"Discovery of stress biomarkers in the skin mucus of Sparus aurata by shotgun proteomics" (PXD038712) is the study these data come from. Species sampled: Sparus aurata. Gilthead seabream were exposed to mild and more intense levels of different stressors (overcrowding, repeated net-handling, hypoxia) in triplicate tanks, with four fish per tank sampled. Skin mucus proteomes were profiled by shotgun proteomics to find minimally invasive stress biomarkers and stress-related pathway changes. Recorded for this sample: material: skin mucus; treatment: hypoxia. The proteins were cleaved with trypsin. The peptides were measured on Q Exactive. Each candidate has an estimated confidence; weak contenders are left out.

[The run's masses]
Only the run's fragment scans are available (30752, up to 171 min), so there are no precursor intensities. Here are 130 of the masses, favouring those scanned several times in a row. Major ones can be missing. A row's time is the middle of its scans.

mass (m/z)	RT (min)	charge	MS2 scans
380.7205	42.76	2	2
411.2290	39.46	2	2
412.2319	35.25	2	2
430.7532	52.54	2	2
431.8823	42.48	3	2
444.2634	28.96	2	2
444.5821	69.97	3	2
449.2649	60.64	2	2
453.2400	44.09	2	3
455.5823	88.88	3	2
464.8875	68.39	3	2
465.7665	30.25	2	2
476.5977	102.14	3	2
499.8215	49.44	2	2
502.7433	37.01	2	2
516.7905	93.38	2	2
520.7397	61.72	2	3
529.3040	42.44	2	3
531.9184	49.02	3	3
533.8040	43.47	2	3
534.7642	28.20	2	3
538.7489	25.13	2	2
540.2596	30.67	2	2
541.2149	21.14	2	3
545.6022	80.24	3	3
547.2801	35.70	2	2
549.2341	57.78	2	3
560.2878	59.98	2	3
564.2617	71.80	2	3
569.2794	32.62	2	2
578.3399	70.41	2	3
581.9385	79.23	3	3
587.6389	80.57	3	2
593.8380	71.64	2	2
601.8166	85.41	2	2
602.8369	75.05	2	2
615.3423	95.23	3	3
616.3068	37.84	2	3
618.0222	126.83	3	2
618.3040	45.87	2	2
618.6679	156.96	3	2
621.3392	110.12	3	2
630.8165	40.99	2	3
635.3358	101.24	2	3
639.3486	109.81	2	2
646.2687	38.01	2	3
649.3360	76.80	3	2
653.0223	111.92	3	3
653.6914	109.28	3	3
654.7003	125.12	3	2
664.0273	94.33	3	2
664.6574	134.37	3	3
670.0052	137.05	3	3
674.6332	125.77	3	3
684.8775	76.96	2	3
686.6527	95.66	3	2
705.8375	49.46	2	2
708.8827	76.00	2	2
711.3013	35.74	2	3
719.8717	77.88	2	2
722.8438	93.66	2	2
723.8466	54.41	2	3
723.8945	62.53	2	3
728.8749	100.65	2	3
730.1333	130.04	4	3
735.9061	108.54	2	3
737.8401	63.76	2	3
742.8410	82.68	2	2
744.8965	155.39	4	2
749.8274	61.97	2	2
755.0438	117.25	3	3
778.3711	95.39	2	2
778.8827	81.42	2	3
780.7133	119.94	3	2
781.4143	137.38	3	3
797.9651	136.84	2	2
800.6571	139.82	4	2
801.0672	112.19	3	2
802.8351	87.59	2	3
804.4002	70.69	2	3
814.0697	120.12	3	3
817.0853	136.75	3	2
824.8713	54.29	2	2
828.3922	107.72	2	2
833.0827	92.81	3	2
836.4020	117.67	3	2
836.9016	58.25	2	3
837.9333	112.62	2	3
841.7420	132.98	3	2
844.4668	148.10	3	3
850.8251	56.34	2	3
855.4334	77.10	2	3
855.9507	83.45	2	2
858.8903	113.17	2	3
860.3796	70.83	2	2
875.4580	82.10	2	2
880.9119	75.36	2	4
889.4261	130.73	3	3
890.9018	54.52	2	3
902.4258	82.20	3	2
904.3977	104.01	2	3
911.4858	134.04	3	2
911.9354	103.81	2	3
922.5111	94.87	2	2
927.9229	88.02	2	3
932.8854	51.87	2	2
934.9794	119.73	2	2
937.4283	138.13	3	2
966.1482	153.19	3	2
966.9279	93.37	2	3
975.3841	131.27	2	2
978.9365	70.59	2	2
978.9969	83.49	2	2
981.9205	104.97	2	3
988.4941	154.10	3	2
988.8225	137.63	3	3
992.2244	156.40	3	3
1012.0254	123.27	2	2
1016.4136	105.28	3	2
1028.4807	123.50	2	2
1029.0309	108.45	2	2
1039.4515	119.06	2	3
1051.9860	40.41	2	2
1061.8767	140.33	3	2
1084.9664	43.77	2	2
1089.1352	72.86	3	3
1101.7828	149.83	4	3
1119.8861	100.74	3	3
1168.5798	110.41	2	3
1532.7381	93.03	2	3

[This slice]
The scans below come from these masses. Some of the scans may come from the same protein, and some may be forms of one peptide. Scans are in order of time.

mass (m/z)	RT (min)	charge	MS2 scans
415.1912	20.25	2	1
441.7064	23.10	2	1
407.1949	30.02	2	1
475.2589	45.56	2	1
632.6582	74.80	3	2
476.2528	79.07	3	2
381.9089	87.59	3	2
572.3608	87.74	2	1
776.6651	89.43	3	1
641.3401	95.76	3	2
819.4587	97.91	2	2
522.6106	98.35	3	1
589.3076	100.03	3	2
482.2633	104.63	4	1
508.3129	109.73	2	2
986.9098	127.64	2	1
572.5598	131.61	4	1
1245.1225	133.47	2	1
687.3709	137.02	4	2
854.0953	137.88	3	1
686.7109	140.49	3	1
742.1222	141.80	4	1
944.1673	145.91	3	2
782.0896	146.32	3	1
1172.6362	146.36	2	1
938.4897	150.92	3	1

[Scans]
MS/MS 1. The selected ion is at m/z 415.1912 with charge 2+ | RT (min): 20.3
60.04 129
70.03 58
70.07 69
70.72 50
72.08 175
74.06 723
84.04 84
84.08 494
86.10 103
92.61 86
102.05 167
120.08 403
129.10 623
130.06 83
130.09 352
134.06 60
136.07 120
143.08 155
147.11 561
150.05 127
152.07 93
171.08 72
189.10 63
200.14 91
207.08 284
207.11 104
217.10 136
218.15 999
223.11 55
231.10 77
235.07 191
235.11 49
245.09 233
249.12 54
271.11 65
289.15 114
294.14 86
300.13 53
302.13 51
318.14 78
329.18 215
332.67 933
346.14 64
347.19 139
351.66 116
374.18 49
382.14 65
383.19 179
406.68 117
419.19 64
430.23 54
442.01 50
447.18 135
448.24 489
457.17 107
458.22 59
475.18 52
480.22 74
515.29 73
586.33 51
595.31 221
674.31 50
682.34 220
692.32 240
Identified fragments:
147.11 y1
218.15 y2
347.19 y3
448.24 y4
595.31 y5
682.34 y6
235.07 b2
382.14 b3
129.10 y1-H2O
130.09 y1-NH3
200.14 y2-H2O
329.18 y3-H2O
430.23 y4-H2O
289.15 y5-H2O++
332.67 y6-H2O++
171.08 b2-CH4SO
318.14 b3-CH4SO
419.19 b4-CH4SO
207.08 a2
383.19 p-CH4SO++
406.68 p-NH3++
207.11 SF-CO internal
217.10 SF-H2O internal
231.10 TE internal
235.11 SF internal
249.12 FT internal
302.13 TEA internal
60.04 immonium S
74.06 immonium T
84.04 immonium E-H2O
84.08 immonium K-NH3
102.05 immonium E
120.08 immonium F
Sequences that fit:
* M[Oxidation]SFTEAK	99%

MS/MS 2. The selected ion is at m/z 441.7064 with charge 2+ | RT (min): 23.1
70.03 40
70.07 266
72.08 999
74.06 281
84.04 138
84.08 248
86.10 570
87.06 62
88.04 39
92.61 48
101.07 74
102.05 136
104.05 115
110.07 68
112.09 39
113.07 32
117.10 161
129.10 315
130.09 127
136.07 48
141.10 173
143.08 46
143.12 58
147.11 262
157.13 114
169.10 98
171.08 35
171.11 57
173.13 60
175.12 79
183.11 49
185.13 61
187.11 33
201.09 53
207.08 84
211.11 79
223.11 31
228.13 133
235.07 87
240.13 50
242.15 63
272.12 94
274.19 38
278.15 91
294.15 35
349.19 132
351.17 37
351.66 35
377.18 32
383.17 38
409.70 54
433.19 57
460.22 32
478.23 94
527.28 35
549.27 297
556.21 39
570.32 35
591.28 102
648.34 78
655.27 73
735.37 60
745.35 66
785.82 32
Identified fragments:
147.11 y1
278.15 y2
349.19 y3
478.23 y4
549.27 y5
648.34 y6
735.37 y7
235.07 b2
129.10 y1-H2O
130.09 y1-NH3
460.22 y4-H2O
171.08 b2-CH4SO
207.08 a2
409.70 p-CH4SO++
433.19 p-NH3++
272.12 AEA internal
72.08 immonium V
84.04 immonium E-H2O
84.08 immonium K-NH3
102.05 immonium E
104.05 immonium M
Sequences that fit:
* M[Oxidation]SVAEAMK	99%

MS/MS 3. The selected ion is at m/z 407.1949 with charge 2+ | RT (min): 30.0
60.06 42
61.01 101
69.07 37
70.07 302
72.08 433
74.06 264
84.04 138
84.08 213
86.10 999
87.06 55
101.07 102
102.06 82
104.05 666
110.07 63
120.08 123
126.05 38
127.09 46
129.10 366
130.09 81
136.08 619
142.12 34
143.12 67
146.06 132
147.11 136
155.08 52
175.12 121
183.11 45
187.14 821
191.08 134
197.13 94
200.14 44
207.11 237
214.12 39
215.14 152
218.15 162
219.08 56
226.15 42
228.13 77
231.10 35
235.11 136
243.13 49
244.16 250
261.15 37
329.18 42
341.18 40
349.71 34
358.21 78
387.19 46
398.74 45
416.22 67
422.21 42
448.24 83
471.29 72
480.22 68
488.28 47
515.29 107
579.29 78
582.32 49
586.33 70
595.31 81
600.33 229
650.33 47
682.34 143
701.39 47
Against scan 1, the neutral mass is about 15.99 Da lighter. Recurring here: that scan's y1, y2, y4, y5 and y6. Moved by the same mass: that scan's b2 to 219.08.
Identified fragments:
147.11 y1
218.15 y2
448.24 y4
595.31 y5
682.34 y6
219.08 b2
129.10 y1-H2O
130.09 y1-NH3
200.14 y2-H2O
329.18 y3-H2O
191.08 a2
74.06 immonium T
84.04 immonium E-H2O
84.08 immonium K-NH3
102.06 immonium E
104.05 immonium M
120.08 immonium F
Sequences that fit:
* MSFTEAK	99%

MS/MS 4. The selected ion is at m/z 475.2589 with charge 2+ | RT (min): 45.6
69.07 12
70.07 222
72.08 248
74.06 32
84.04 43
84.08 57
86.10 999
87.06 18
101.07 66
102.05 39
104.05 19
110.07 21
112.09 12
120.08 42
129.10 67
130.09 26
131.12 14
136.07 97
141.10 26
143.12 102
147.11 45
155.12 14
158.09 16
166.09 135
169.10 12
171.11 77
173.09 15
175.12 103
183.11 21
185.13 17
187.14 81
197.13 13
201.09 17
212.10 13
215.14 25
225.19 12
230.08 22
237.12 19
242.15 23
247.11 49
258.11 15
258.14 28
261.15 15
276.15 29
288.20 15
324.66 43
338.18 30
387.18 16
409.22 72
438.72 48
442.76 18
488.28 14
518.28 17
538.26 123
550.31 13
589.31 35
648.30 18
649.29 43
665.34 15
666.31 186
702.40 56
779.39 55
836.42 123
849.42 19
Identified fragments:
175.12 y1
338.18 y2
409.22 y3
538.26 y4
666.31 y5
836.42 y7
171.11 b2
158.09 y1-NH3
648.30 y5-H2O
649.29 y5-NH3
324.66 y5-H2O++
143.12 a2
173.09 EA-CO internal
201.09 EA internal
242.15 IQ internal
258.11 QE internal
84.04 immonium E-H2O
86.10 immonium L/I
101.07 immonium Q
102.05 immonium E
112.09 immonium R-NH3
136.07 immonium Y
Sequences that fit:
* LGIQEAYR	99%

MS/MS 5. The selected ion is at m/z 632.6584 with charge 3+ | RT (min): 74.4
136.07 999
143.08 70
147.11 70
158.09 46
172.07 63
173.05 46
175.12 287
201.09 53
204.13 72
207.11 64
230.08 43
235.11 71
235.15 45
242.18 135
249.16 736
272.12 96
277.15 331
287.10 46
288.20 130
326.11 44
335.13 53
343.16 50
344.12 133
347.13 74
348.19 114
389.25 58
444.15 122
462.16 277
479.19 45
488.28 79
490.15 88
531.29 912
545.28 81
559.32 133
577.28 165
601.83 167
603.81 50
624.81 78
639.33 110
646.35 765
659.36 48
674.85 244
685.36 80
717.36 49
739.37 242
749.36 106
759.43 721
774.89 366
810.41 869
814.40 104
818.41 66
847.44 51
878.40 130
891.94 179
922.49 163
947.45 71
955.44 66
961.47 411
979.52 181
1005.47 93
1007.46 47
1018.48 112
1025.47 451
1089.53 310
Identified fragments:
175.12 y1
531.29 y5
603.81 y11++
639.33 y12++
674.85 y13++
739.37 y14++
774.89 y15++
810.41 y16++
891.94 y17++
277.15 b2
348.19 b3
158.09 y1-NH3
1005.47 y9-NH3
249.16 a2
143.08 AA internal
201.09 AE internal
207.11 YA-CO internal
235.11 YA internal
272.12 AAE internal
343.16 AAEA internal
136.07 immonium Y
Sequences that fit:
* LYAAEAAAIGYRDPSTAR	99%

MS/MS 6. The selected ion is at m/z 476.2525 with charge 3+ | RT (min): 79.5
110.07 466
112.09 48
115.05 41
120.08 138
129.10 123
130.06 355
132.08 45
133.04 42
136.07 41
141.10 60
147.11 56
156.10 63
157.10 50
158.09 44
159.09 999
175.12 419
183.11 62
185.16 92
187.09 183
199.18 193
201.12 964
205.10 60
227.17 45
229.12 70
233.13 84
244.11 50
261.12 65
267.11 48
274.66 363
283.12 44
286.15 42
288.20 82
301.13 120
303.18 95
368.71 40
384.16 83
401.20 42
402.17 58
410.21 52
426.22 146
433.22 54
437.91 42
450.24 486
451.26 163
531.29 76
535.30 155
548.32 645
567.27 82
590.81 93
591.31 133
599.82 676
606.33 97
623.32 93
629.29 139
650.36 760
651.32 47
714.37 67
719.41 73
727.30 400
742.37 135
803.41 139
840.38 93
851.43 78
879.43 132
Identified fragments:
175.12 y1
288.20 y2
451.26 y3
548.32 y4
274.66 y4++
535.30 y8++
599.82 y9++
437.91 y10+++
229.12 b2
629.29 b5
742.37 b6
879.43 b7
158.09 y1-NH3
531.29 y4-NH3
590.81 y9-H2O++
591.31 y9-NH3++
201.12 a2
714.37 a6
851.43 a7
233.13 PY-CO internal
261.12 PY internal
110.07 immonium H
112.09 immonium R-NH3
136.07 immonium Y
Sequences that fit:
* DIEDRLHPYLR	99%

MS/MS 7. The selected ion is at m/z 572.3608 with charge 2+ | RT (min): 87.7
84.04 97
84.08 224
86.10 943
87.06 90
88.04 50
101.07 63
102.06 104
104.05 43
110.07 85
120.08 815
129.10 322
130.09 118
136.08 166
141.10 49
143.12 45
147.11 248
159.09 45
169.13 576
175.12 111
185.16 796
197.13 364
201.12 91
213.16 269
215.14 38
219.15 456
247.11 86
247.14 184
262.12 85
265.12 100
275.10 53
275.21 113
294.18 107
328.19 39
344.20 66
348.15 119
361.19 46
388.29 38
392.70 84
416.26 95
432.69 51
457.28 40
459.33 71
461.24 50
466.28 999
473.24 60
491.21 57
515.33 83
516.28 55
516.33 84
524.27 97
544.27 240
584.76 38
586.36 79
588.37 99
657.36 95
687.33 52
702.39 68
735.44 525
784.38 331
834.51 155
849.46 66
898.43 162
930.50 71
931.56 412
Identified fragments:
147.11 y1
275.21 y2
388.29 y3
459.33 y4
588.37 y5
735.44 y6
834.51 y7
931.56 y8
466.28 y8++
213.16 b2
129.10 y1-H2O
130.09 y1-NH3
457.28 y8-H2O++
185.16 a2
169.13 PV-CO internal
197.13 PV internal
219.15 VF-CO internal
247.14 VF internal
344.20 PVF internal
348.15 FEA internal
461.24 FEAI internal
473.24 PVFE internal
544.27 PVFEA internal
657.36 PVFEAI internal
84.04 immonium E-H2O
84.08 immonium K-NH3
86.10 immonium L/I
102.06 immonium E
120.08 immonium F
Sequences that fit:
* VLPVFEAIKK	99%

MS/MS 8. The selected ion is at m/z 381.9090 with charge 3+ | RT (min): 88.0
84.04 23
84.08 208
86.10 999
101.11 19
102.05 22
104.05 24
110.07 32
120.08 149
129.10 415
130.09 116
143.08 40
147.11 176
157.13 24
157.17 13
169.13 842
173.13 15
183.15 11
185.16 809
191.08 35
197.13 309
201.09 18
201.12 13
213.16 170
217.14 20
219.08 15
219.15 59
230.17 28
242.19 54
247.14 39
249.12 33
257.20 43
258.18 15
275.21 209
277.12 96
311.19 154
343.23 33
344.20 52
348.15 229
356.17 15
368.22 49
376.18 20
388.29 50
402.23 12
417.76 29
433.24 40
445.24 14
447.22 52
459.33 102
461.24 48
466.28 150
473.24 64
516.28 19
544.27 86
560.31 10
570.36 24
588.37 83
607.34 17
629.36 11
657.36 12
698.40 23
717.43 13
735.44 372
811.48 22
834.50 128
Same neutral mass as scan 7, in a different charge state and at about the same time. Shared peaks include scan 7's y1, y2, y3, y4, y5, y6, y7 and y8++.
Identified fragments:
147.11 y1
275.21 y2
388.29 y3
459.33 y4
230.17 y4++
588.37 y5
735.44 y6
368.22 y6++
834.50 y7
417.76 y7++
466.28 y8++
311.19 y8+++
213.16 b2
129.10 y1-H2O
130.09 y1-NH3
257.20 y2-H2O
258.18 y2-NH3
570.36 y5-H2O
717.43 y6-H2O
185.16 a2
169.13 PV-CO internal
197.13 PV internal
201.09 EA internal
219.15 VF-CO internal
242.19 IK internal
247.14 VF internal
249.12 FE-CO internal
277.12 FE internal
344.20 PVF internal
348.15 FEA internal
376.18 VFE internal
447.22 VFEA internal
461.24 FEAI internal
473.24 PVFE internal
544.27 PVFEA internal
657.36 PVFEAI internal
84.04 immonium E-H2O
84.08 immonium K-NH3
86.10 immonium L/I
101.11 immonium K
102.05 immonium E
120.08 immonium F
Sequences that fit:
* VLPVFEAIKK	99%

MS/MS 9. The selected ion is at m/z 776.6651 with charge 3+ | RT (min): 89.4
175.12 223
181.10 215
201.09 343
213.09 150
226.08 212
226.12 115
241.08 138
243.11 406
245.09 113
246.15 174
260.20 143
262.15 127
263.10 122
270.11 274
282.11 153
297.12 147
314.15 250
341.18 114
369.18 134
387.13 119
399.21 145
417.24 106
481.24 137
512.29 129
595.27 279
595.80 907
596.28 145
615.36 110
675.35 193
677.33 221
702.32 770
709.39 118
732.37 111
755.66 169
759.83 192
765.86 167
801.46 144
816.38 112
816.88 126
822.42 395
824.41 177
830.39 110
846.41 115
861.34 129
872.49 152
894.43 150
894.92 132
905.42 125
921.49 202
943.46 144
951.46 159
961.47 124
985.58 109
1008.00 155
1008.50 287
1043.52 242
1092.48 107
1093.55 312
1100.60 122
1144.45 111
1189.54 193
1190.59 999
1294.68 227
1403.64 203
Identified fragments:
260.20 y2
709.39 y7
824.41 y8
961.47 y9
481.24 y9++
596.28 y11++
1403.64 y13
702.32 y13++
759.83 y14++
816.38 y15++
245.09 b2
943.46 y9-H2O
181.10 b2-CH4SO
861.34 b7-CH4SO
816.88 y15++ isotope
Sequences that fit:
* M[Oxidation]PEC[Carbamidomethyl]YLDPDTEHDASYGALK	90%

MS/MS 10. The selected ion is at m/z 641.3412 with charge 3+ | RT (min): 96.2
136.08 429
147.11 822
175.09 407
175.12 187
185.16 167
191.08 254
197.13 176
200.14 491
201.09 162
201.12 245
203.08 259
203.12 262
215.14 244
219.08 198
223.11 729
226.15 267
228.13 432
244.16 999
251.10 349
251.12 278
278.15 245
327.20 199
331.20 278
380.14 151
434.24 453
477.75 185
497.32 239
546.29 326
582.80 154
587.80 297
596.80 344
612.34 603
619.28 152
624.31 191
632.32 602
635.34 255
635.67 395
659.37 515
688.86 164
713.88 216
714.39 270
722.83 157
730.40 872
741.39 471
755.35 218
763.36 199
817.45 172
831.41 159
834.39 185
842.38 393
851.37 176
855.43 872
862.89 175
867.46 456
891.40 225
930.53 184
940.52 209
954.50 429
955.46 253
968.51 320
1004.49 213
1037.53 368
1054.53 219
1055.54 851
Identified fragments:
147.11 y1
244.16 y2
331.20 y3
546.29 y5
659.37 y6
730.40 y7
867.46 y8
434.24 y8++
954.50 y9
477.75 y9++
497.32 b4
612.34 b5
741.39 b6
855.43 b7
968.51 b8
1055.54 b9
596.80 b10++
632.32 b11++
688.86 b12++
226.15 y2-H2O
582.80 y11-NH3++
1037.53 b9-H2O
587.80 b10-H2O++
831.41 b15-NH3++
940.52 a8
635.34 p-H2O+++
635.67 p-NH3+++
200.14 NL-CO internal
201.12 LS internal
228.13 NL internal
Sequences that fit:
* RNLLDENLSHALSQSPK	99%

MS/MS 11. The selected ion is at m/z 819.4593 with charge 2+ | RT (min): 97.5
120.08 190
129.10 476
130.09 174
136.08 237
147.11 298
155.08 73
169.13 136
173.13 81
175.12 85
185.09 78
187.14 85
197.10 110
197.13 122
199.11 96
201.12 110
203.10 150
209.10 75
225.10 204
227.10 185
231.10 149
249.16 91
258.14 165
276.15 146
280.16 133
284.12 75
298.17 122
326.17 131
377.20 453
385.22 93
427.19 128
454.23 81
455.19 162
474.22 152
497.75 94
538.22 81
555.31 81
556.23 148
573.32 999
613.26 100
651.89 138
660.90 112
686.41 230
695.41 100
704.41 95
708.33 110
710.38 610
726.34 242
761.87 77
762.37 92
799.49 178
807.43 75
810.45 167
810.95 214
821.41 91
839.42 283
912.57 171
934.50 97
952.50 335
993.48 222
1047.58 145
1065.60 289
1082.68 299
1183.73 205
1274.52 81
Identified fragments:
147.11 y1
276.15 y2
377.20 y3
573.32 y5
686.41 y6
799.49 y7
912.57 y8
1082.68 y10
1183.73 y11
660.90 y12++
704.41 y13++
231.10 b2
455.19 b4
556.23 b5
613.26 b6
726.34 b7
839.42 b8
952.50 b9
129.10 y1-H2O
130.09 y1-NH3
258.14 y2-H2O
555.31 y5-H2O
651.89 y12-H2O++
695.41 y13-H2O++
538.22 b5-H2O
708.33 b7-H2O
821.41 b8-H2O
934.50 b9-H2O
1047.58 b10-H2O
203.10 a2
427.19 a4
810.45 p-H2O++
169.13 PV-CO internal
173.13 VT-CO internal
197.10 SH-CO internal
197.13 PV internal
201.12 VT internal
225.10 SH internal
280.16 PVT-H2O internal
298.17 PVT internal
810.95 p-H2O++ isotope
Sequences that fit:
* TESHTGLLLLPVTEK	99%

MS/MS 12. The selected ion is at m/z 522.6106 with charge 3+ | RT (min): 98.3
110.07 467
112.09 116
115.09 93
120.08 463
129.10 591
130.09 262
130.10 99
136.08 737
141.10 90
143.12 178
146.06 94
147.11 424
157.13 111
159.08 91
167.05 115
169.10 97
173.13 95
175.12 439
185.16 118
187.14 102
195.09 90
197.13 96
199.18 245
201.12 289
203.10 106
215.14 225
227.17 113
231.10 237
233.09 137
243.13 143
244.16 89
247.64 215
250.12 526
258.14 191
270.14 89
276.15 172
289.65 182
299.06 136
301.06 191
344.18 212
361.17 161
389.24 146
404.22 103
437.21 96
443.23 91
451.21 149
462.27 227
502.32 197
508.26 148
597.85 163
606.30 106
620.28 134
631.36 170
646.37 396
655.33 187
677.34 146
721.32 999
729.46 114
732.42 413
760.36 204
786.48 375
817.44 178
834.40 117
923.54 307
Identified fragments:
147.11 y1
276.15 y2
389.24 y3
502.32 y4
631.36 y5
159.08 b2
443.23 b4
606.30 b5
721.32 b6
361.17 b6++
834.40 b7
129.10 y1-H2O
130.09 y1-NH3
258.14 y2-H2O
344.18 ITE internal
112.09 immonium R-NH3
136.08 immonium Y
Sequences that fit:
* TGRQYDITELLEK	99%

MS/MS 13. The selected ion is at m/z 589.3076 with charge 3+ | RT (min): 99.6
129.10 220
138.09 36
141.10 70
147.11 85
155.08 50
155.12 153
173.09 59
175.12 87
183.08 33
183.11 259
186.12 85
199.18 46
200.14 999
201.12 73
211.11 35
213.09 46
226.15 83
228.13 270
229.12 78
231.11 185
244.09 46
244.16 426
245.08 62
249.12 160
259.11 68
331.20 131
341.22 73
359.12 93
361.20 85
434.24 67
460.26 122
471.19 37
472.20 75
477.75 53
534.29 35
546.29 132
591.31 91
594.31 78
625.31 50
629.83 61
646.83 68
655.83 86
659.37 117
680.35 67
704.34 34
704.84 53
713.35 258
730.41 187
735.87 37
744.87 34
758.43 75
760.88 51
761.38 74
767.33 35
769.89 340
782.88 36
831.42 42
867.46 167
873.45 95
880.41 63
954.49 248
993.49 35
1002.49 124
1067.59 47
Against scan 10, this peptide measures about 156.10 Da lighter. Shared peaks include scan 10's y3, y5, y6, y7, y8, y8++, y9 and y9++. Shifted by that mass: that scan's b4 to 341.22 (b3 here).
Identified fragments:
147.11 y1
244.16 y2
331.20 y3
546.29 y5
659.37 y6
730.41 y7
867.46 y8
434.24 y8++
954.49 y9
477.75 y9++
1067.59 y10
534.29 y10++
591.31 y11++
655.83 y12++
713.35 y13++
769.89 y14++
228.13 b2
341.22 b3
129.10 y1-H2O
226.15 y2-H2O
646.83 y12-H2O++
704.34 y13-H2O++
704.84 y13-NH3++
760.88 y14-H2O++
761.38 y14-NH3++
211.11 b2-NH3
200.14 a2
183.11 LS-H2O internal
201.12 LS internal
229.12 LD internal
244.09 EN internal
245.08 DE internal
359.12 DEN internal
472.20 LDEN internal
Sequences that fit:
* NLLDENLSHALSQSPK	99%
Further peaks fit a co-eluting peptide: EFETAGKEDGLQVWR/3 at m/z 588.96, with y1 175.12, y2 361.20, y3 460.26, y6 758.43, y7 873.45, y8 1002.49

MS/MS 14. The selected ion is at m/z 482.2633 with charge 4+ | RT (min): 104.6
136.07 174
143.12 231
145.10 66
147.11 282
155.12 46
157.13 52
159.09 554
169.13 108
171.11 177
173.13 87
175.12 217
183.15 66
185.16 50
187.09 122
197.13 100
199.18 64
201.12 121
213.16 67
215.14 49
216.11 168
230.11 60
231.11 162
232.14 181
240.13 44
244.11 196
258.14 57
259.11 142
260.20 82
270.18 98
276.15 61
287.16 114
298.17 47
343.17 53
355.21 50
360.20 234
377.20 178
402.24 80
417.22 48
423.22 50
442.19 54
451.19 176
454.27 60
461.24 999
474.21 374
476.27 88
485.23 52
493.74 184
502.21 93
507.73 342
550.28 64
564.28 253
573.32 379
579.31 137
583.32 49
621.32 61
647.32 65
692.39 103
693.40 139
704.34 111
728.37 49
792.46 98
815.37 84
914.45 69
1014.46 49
Against scan 11, the neutral mass is about 288.12 Da heavier. The peaks in common include that scan's y1, y2, y3 and y5. Shifted by that mass: scan 11's b7 to 1014.46 (b9 here).
Identified fragments:
147.11 y1
276.15 y2
377.20 y3
476.27 y4
573.32 y5
287.16 y5++
451.19 b8++
1014.46 b9
507.73 b9++
564.28 b10++
258.14 y2-H2O
442.19 b8-H2O++
298.17 PVT internal
Sequences that fit:
* C[Carbamidomethyl]KTESHTGLLLLPVTEK	99%
Further peaks fit a co-eluting peptide: GLVLGVFEK/2 at m/z 481.29, with b2 171.11, b3 270.18, y3 423.22, y5 579.31, y6 692.39

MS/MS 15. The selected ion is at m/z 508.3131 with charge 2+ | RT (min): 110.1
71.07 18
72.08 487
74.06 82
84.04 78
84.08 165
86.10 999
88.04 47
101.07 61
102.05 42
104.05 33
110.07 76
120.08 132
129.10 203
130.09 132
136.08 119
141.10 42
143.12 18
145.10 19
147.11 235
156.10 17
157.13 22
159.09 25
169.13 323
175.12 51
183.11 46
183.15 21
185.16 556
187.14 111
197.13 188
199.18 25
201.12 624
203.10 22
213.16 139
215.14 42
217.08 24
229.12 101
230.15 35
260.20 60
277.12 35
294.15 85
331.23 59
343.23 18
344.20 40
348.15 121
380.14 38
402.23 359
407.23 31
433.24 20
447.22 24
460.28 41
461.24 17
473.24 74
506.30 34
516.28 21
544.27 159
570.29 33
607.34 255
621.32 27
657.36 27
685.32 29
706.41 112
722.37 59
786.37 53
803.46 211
Compared with scan 8, the neutral mass is about 128.09 Da lighter. The peaks in common include scan 8's b2 and y1. Shifted by that mass: scan 8's y3 to 260.20 (y2 here), y4 to 331.23 (y3 here), y5 to 460.28 (y4 here), y6 to 607.34 (y5 here), y7 to 706.41 (y6 here).
Identified fragments:
147.11 y1
260.20 y2
331.23 y3
460.28 y4
607.34 y5
706.41 y6
803.46 y7
402.23 y7++
213.16 b2
129.10 y1-H2O
130.09 y1-NH3
185.16 a2
169.13 PV-CO internal
197.13 PV internal
277.12 FE internal
344.20 PVF internal
348.15 FEA internal
447.22 VFEA internal
461.24 FEAI internal
473.24 PVFE internal
544.27 PVFEA internal
657.36 PVFEAI internal
72.08 immonium V
84.04 immonium E-H2O
84.08 immonium K-NH3
86.10 immonium L/I
102.05 immonium E
120.08 immonium F
Sequences that fit:
* VLPVFEAIK	99%

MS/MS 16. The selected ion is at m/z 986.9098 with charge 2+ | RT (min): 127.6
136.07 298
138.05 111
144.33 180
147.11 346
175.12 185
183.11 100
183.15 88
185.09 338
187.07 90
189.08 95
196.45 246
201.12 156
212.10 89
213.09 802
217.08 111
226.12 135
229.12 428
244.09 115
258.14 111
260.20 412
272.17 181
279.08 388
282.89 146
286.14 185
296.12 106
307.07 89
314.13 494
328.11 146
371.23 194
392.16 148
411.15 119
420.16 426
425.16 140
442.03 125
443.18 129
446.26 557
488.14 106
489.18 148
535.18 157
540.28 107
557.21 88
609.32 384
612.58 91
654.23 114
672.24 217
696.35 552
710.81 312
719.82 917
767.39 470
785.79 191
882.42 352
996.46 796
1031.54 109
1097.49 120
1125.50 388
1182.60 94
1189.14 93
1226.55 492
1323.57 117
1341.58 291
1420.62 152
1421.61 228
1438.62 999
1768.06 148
Identified fragments:
147.11 y1
260.20 y2
446.26 y4
609.32 y5
696.35 y6
767.39 y7
882.42 y8
996.46 y9
1125.50 y10
1226.55 y11
1341.58 y12
1438.62 y13
719.82 y13++
307.07 b2
420.16 b3
535.18 b4
371.23 y3-H2O
1323.57 y12-H2O
1420.62 y13-H2O
1421.61 y13-NH3
710.81 y13-H2O++
279.08 a2
392.16 a3
185.09 DP-CO internal
187.07 DA internal
189.08 DT-CO internal
201.12 LD-CO internal
213.09 DP internal
217.08 DT internal
229.12 LD internal
244.09 EN internal
296.12 PDT-H2O internal
314.13 PDT internal
328.11 DPD internal
443.18 PDTE internal
672.24 PDTEND internal
136.07 immonium Y
Sequences that fit:
* C[Pyro-carbamidomethyl]YLDPDTENDASYGELK	75%
* none of these	25%

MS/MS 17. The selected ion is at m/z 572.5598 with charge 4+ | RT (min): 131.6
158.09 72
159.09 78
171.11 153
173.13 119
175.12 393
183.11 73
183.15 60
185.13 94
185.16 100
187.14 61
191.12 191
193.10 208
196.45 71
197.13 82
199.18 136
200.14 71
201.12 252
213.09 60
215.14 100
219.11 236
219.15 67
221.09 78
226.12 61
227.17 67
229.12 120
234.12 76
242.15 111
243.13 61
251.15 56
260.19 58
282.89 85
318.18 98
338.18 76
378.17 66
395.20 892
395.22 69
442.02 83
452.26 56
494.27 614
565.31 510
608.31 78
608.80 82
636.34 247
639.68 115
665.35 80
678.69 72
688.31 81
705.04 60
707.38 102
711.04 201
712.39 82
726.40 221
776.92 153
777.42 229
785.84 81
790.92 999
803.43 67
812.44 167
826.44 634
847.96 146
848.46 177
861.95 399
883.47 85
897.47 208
Identified fragments:
175.12 y1
338.18 y2
395.20 y3
494.27 y4
565.31 y5
636.34 y6
707.38 y7
639.68 y18+++
711.04 y20+++
726.40 b14++
790.92 b15++
826.44 b16++
861.95 b17++
897.47 b18++
705.04 b21+++
158.09 y1-NH3
378.17 y3-NH3
171.11 IG internal
185.13 LA internal
193.10 GY-CO internal
199.18 LL-CO internal
201.12 DI-CO internal
221.09 GY internal
227.17 LL internal
229.12 DI internal
242.15 AAV internal
Sequences that fit:
* GVVDIGDRDRLLAAEAAAVGYR	99%

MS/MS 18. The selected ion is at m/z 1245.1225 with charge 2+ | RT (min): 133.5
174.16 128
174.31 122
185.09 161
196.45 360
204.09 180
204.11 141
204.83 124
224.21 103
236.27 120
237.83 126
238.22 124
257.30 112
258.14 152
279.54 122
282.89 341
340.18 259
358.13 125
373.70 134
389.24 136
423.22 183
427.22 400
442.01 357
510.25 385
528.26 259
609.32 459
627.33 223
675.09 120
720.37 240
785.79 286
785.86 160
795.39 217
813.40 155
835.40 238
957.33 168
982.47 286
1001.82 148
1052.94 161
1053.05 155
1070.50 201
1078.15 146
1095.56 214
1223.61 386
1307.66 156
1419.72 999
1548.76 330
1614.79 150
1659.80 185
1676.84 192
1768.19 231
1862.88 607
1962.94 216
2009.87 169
Identified fragments:
389.24 y3
720.37 y6
835.40 y7
982.47 y8
1095.56 y9
1223.61 y11
1419.72 y13
1548.76 y14
1676.84 y15
1862.88 y17
185.09 b2
427.22 b4
528.26 b5
627.33 b6
813.40 b8
1070.50 b10
258.14 y2-H2O
1659.80 y15-NH3
510.25 b5-H2O
609.32 b6-H2O
795.39 b8-H2O
340.18 PIE internal
Sequences that fit:
* SPIETVGEQEPVGAIFDTETLEK	99%

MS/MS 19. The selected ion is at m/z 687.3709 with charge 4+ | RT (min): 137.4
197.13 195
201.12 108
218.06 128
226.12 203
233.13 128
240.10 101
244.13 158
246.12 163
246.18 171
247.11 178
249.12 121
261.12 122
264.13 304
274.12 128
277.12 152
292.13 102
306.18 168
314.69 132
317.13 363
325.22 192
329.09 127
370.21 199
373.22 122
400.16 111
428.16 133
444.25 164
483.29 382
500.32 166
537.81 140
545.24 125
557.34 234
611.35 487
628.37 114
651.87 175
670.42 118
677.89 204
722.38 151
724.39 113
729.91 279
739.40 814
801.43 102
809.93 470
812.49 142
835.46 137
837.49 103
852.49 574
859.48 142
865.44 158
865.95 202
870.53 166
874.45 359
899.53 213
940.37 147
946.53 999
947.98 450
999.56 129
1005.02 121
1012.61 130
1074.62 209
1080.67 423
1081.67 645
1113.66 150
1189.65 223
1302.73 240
Identified fragments:
246.18 y2
946.53 y8
1074.62 y9
537.81 y9++
1189.65 y10
1302.73 y11
651.87 y11++
729.91 y13++
809.93 y14++
874.45 y15++
947.98 y16++
325.22 b3
483.29 b5
611.35 b6
306.18 b6++
739.40 b7
370.21 b7++
852.49 b8
999.56 b9
865.44 y15-H2O++
722.38 b7-NH3
835.46 b8-NH3
197.13 PV internal
218.06 C[Carbamidomethyl]G internal
244.13 DK internal
249.12 TF internal
277.12 FE internal
317.13 C[Carbamidomethyl]GV internal
865.95 y15-H2O++ isotope
Sequences that fit:
* KPVSAQQLFEC[Carbamidomethyl]GVLDKPTFNQLVK	99%

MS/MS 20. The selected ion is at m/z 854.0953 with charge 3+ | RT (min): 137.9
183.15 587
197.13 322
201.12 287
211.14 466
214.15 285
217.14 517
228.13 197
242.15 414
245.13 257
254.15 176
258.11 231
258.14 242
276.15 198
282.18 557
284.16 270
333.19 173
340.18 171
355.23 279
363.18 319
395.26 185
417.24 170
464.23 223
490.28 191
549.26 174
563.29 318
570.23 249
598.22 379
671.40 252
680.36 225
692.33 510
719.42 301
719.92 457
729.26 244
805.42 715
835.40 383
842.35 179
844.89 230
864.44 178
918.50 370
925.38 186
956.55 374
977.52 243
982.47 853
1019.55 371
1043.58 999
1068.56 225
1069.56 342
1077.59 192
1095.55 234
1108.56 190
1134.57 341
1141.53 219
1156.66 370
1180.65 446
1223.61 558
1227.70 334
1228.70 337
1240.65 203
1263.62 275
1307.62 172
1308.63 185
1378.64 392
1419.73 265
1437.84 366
Relative to scan 18, this peptide measures about 71.03 Da heavier. Shared peaks include scan 18's y7, y8, y9, y11 and y13. Moved by the same mass: scan 18's b10 to 1141.53 (b11 here).
Identified fragments:
276.15 y2
490.28 y4
835.40 y7
982.47 y8
1095.55 y9
1223.61 y11
1419.73 y13
1141.53 b11
258.14 y2-H2O
680.36 b7-H2O
228.13 a3
Sequences that fit:
* ASPIETVGEQEPVGAIFDTETLEK	90%

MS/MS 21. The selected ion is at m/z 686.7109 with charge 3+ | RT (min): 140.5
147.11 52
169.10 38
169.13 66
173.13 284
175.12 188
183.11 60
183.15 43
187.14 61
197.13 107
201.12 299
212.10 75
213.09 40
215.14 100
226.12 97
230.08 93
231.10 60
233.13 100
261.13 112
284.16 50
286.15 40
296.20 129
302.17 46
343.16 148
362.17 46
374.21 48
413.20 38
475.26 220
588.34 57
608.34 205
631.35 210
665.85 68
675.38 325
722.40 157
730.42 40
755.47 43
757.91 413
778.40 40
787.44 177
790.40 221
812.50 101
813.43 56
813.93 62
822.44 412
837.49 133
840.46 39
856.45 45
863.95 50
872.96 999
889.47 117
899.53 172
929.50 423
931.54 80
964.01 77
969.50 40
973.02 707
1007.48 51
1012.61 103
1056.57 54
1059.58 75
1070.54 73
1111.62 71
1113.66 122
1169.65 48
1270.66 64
Identified fragments:
175.12 y1
374.21 y3
475.26 y4
588.34 y5
675.38 y6
790.40 y7
889.47 y8
1059.58 y10
608.34 y11++
665.85 y12++
722.40 y13++
757.91 y14++
822.44 y15++
872.96 y16++
929.50 y17++
973.02 y18++
201.12 b2
1056.57 b10
1169.65 b11
286.15 y2-NH3
813.43 y15-H2O++
863.95 y16-H2O++
964.01 y18-H2O++
183.11 b2-H2O
296.20 b3-H2O
173.13 a2
187.14 IT-CO internal
197.13 IT-H2O internal
213.09 TE-H2O internal
215.14 IT internal
231.10 TE internal
284.16 SIT-H2O internal
302.17 SIT internal
813.93 y15-H2O++ isotope
Sequences that fit:
* ISITEALDRGLVDSITAQR	99%

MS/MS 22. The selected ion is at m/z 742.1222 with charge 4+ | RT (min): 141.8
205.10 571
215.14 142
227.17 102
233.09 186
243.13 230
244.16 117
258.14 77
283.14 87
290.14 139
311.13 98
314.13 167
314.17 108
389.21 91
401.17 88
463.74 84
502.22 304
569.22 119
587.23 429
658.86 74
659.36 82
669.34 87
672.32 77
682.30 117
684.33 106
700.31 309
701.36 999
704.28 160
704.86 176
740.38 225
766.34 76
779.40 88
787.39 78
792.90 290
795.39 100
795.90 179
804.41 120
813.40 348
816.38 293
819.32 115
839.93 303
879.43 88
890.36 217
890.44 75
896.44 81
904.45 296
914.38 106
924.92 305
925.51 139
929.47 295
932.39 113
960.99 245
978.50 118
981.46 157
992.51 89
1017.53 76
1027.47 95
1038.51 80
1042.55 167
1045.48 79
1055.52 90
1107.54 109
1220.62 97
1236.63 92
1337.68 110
Identified fragments:
389.21 y3
701.36 y6
816.38 y7
929.47 y8
1042.55 y9
1236.63 y11
1337.68 y12
669.34 y12++
704.86 y13++
740.38 y14++
804.41 y15++
839.93 y16++
904.45 y17++
960.99 y18++
1017.53 y19++
233.09 b2
704.28 b7
819.32 b8
932.39 b9
1045.48 b10
258.14 y2-NH3
684.33 y6-NH3
795.90 y15-NH3++
914.38 b9-H2O
1027.47 b10-H2O
205.10 a2
215.14 LE-CO internal
227.17 LL internal
243.13 LE internal
314.13 PTD internal
314.17 LEA internal
401.17 PTDS internal
587.23 PTDSAD internal
Sequences that fit:
* TMPTDSADLLLEAQAATGHIIDPTNNQK	99%

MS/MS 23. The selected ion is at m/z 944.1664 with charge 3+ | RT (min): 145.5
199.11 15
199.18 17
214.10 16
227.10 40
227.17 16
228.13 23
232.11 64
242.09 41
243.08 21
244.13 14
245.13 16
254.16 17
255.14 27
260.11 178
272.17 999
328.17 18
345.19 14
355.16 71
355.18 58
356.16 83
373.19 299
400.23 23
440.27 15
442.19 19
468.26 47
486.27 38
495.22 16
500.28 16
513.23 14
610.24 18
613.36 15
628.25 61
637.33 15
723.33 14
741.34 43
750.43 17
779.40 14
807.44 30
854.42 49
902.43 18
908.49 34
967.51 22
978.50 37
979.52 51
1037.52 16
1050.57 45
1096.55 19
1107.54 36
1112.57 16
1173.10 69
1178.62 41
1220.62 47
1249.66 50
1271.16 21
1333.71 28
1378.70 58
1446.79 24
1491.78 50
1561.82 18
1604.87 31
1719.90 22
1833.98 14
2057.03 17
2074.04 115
Identified fragments:
272.17 y2
500.28 y4
613.36 y5
750.43 y6
807.44 y7
908.49 y8
979.52 y9
1050.57 y10
1178.62 y11
1249.66 y12
1378.70 y13
1491.78 y14
1604.87 y15
1173.10 y22++
260.11 b2
373.19 b3
486.27 b4
254.16 y2-H2O
255.14 y2-NH3
242.09 b2-H2O
243.08 b2-NH3
355.18 b3-H2O
356.16 b3-NH3
468.26 b4-H2O
1271.16 b24-H2O++
232.11 a2
345.19 a3
199.11 PE-CO internal
199.18 LL-CO internal
227.10 PE internal
227.17 LL internal
244.13 AAT internal
245.13 ML internal
355.16 PEQ internal
442.19 PEQS internal
513.23 PEQSA internal
628.25 PEQSAD internal
Sequences that fit:
* QMLLPEQSADLLLEAQAATGHIIDPR	99%

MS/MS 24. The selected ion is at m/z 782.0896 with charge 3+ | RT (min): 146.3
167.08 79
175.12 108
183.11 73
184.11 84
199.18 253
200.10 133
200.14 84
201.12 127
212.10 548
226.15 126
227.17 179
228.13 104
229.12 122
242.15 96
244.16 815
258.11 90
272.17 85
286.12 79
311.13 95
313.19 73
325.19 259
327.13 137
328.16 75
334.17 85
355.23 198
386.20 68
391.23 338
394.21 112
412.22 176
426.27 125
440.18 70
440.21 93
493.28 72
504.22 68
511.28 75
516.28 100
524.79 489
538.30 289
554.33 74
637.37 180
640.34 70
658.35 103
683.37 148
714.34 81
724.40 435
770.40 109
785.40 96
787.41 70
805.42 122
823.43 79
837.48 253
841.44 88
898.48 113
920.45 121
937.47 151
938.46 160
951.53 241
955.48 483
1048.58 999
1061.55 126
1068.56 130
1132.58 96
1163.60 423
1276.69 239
Identified fragments:
244.16 y2
391.23 y3
538.30 y4
637.37 y5
724.40 y6
837.48 y7
951.53 y8
1048.58 y9
524.79 y9++
1163.60 y10
1276.69 y11
227.17 b2
355.23 b3
426.27 b4
554.33 b5
683.37 b6
770.40 b7
841.44 b8
955.48 b10
1068.56 b11
226.15 y2-H2O
516.28 y9-NH3++
823.43 b8-H2O
937.47 b10-H2O
199.18 a2
183.11 LS-H2O internal
184.11 PN-CO internal
200.10 QA internal
200.14 NL-CO internal
201.12 LS internal
212.10 PN internal
228.13 NL internal
229.12 LD internal
242.15 LQ internal
258.11 QE internal
313.19 LQA internal
325.19 PNL internal
327.13 DPN internal
328.16 QAQ internal
334.17 SVF internal
412.22 PNLS internal
440.21 LDPN internal
511.28 PNLSV internal
658.35 PNLSVF internal
Sequences that fit:
* LLQAQESAGGILDPNLSVFFPK	99%

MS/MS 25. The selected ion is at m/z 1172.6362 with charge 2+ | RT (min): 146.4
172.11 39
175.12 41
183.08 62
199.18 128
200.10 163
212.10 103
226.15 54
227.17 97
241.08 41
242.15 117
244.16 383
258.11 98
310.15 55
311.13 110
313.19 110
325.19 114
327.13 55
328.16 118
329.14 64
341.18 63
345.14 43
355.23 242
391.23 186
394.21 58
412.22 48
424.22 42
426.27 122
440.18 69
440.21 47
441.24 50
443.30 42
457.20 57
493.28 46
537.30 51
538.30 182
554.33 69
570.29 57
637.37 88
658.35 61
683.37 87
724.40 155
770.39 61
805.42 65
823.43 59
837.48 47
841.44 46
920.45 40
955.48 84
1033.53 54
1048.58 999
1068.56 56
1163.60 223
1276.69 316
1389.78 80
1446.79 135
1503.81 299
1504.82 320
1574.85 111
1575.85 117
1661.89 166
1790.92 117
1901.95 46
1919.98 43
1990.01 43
The same neutral mass as scan 24, at another charge and at about the same time. The peaks in common include scan 24's y3, y4, y5, y6, y7, y9, y10 and y11.
Identified fragments:
244.16 y2
391.23 y3
538.30 y4
637.37 y5
724.40 y6
837.48 y7
1048.58 y9
1163.60 y10
1276.69 y11
1389.78 y12
1446.79 y13
1503.81 y14
1574.85 y15
1661.89 y16
1790.92 y17
1990.01 y19
227.17 b2
355.23 b3
426.27 b4
554.33 b5
683.37 b6
770.39 b7
841.44 b8
955.48 b10
1068.56 b11
226.15 y2-H2O
1901.95 y18-NH3
537.30 b5-NH3
823.43 b8-H2O
199.18 a2
172.11 QA-CO internal
200.10 QA internal
212.10 PN internal
242.15 LQ internal
258.11 QE internal
311.13 AQE-H2O internal
313.19 LQA internal
325.19 PNL internal
327.13 DPN internal
328.16 QAQ internal
329.14 AQE internal
345.14 QES internal
412.22 PNLS internal
440.21 LDPN internal
441.24 LQAQ internal
457.20 QAQE internal
658.35 PNLSVF internal
1504.82 y14 isotope
1575.85 y15 isotope
Sequences that fit:
* LLQAQESAGGILDPNLSVFFPK	99%

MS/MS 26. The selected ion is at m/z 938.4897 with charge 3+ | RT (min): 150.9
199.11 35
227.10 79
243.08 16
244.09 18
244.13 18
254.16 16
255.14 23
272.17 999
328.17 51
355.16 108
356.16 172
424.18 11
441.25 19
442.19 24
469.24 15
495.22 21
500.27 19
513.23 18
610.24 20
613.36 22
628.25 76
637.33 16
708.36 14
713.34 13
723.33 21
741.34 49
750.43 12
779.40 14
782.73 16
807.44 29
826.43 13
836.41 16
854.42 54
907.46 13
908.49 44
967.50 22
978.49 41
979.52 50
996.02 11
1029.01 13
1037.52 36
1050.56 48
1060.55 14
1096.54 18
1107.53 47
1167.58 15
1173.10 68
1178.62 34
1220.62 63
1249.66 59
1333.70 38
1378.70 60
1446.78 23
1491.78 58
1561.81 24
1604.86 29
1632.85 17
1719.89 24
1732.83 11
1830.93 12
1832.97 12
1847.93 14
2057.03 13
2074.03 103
Relative to scan 23, the neutral mass is about 17.03 Da lighter. The peaks in common include that scan's y9, y10, y11, y12, y13, y14, y15 and y22++. Shifted by that mass: scan 23's b2 to 243.08, b3 to 356.16, b4 to 469.24.
Identified fragments:
272.17 y2
613.36 y5
807.44 y7
908.49 y8
979.52 y9
1050.56 y10
1178.62 y11
1249.66 y12
1378.70 y13
1491.78 y14
1604.86 y15
1832.97 y17
996.02 y19++
1173.10 y22++
243.08 b2
356.16 b3
469.24 b4
254.16 y2-H2O
255.14 y2-NH3
328.17 a3
441.25 a4
199.11 PE-CO internal
227.10 PE internal
244.13 AAT internal
355.16 PEQ internal
442.19 PEQS internal
513.23 PEQSA internal
628.25 PEQSAD internal
Sequences that fit:
* [Gln->pyro-Glu]-QMLLPEQSADLLLEAQAATGHIIDPR	99%

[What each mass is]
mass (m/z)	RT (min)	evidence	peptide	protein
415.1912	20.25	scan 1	M[Oxidation]SFTEAK	Desmoplakin b (A0A671W225)
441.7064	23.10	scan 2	M[Oxidation]SVAEAMK	Desmoplakin b (A0A671W225)
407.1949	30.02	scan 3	MSFTEAK	Desmoplakin b (A0A671W225)
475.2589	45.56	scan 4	LGIQEAYR	Desmoplakin b (A0A671W225)
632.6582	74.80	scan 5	LYAAEAAAIGYRDPSTAR	Desmoplakin b (A0A671W225)
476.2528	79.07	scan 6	DIEDRLHPYLR	Desmoplakin b (A0A671W225)
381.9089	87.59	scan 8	VLPVFEAIKK	Desmoplakin b (A0A671W225)
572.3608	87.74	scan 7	VLPVFEAIKK	Desmoplakin b (A0A671W225)
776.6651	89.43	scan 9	M[Oxidation]PEC[Carbamidomethyl]YLDPDTEHDASYGALK	Desmoplakin b (A0A671W225)
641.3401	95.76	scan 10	RNLLDENLSHALSQSPK	Desmoplakin b (A0A671W225)
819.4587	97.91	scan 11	TESHTGLLLLPVTEK	Desmoplakin b (A0A671W225)
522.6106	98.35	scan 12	TGRQYDITELLEK	Desmoplakin b (A0A671W225)
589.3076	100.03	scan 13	NLLDENLSHALSQSPK	Desmoplakin b (A0A671W225)
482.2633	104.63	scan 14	C[Carbamidomethyl]KTESHTGLLLLPVTEK	Desmoplakin b (A0A671W225)
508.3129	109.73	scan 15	VLPVFEAIK	Desmoplakin b (A0A671W225)
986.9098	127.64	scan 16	C[Pyro-carbamidomethyl]YLDPDTENDASYGELK (uncertain)	Desmoplakin b (A0A671W225), if the peptide is right
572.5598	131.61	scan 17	GVVDIGDRDRLLAAEAAAVGYR	Desmoplakin b (A0A671W225)
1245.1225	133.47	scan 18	SPIETVGEQEPVGAIFDTETLEK	Desmoplakin b (A0A671W225)
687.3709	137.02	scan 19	KPVSAQQLFEC[Carbamidomethyl]GVLDKPTFNQLVK	Desmoplakin b (A0A671W225)
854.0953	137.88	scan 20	ASPIETVGEQEPVGAIFDTETLEK	Desmoplakin b (A0A671W225)
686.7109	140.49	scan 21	ISITEALDRGLVDSITAQR	Desmoplakin b (A0A671W225)
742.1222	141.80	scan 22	TMPTDSADLLLEAQAATGHIIDPTNNQK	Desmoplakin b (A0A671W225)
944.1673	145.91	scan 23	QMLLPEQSADLLLEAQAATGHIIDPR	Desmoplakin b (A0A671W225)
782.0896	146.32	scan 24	LLQAQESAGGILDPNLSVFFPK	Desmoplakin b (A0A671W225)
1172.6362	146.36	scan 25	LLQAQESAGGILDPNLSVFFPK	Desmoplakin b (A0A671W225)
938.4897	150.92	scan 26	[Gln->pyro-Glu]-QMLLPEQSADLLLEAQAATGHIIDPR	Desmoplakin b (A0A671W225)

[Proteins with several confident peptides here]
- Scans 1, 2, 3, 4, 5, 6, 7, 8, 9, 10, 11, 12, 13, 14, 15, 17, 18, 19, 20, 21, 22, 23, 24, 25 and 26: 21 peptides of Desmoplakin b (LOC115591463, A0A671W225). These scans cover residues 2566-2575, 2613-2629, 2744-2771, 2829-2850, 2921-2944, 3356-3375, 3471-3496, 3510-3531, 3621-3637, 3706-3712, 3763-3780, 3919-3929, 4197-4209, 4411-4453, 4473-4480 and 4511-4518 of its 4676 residues. Scan 16 may belong here too.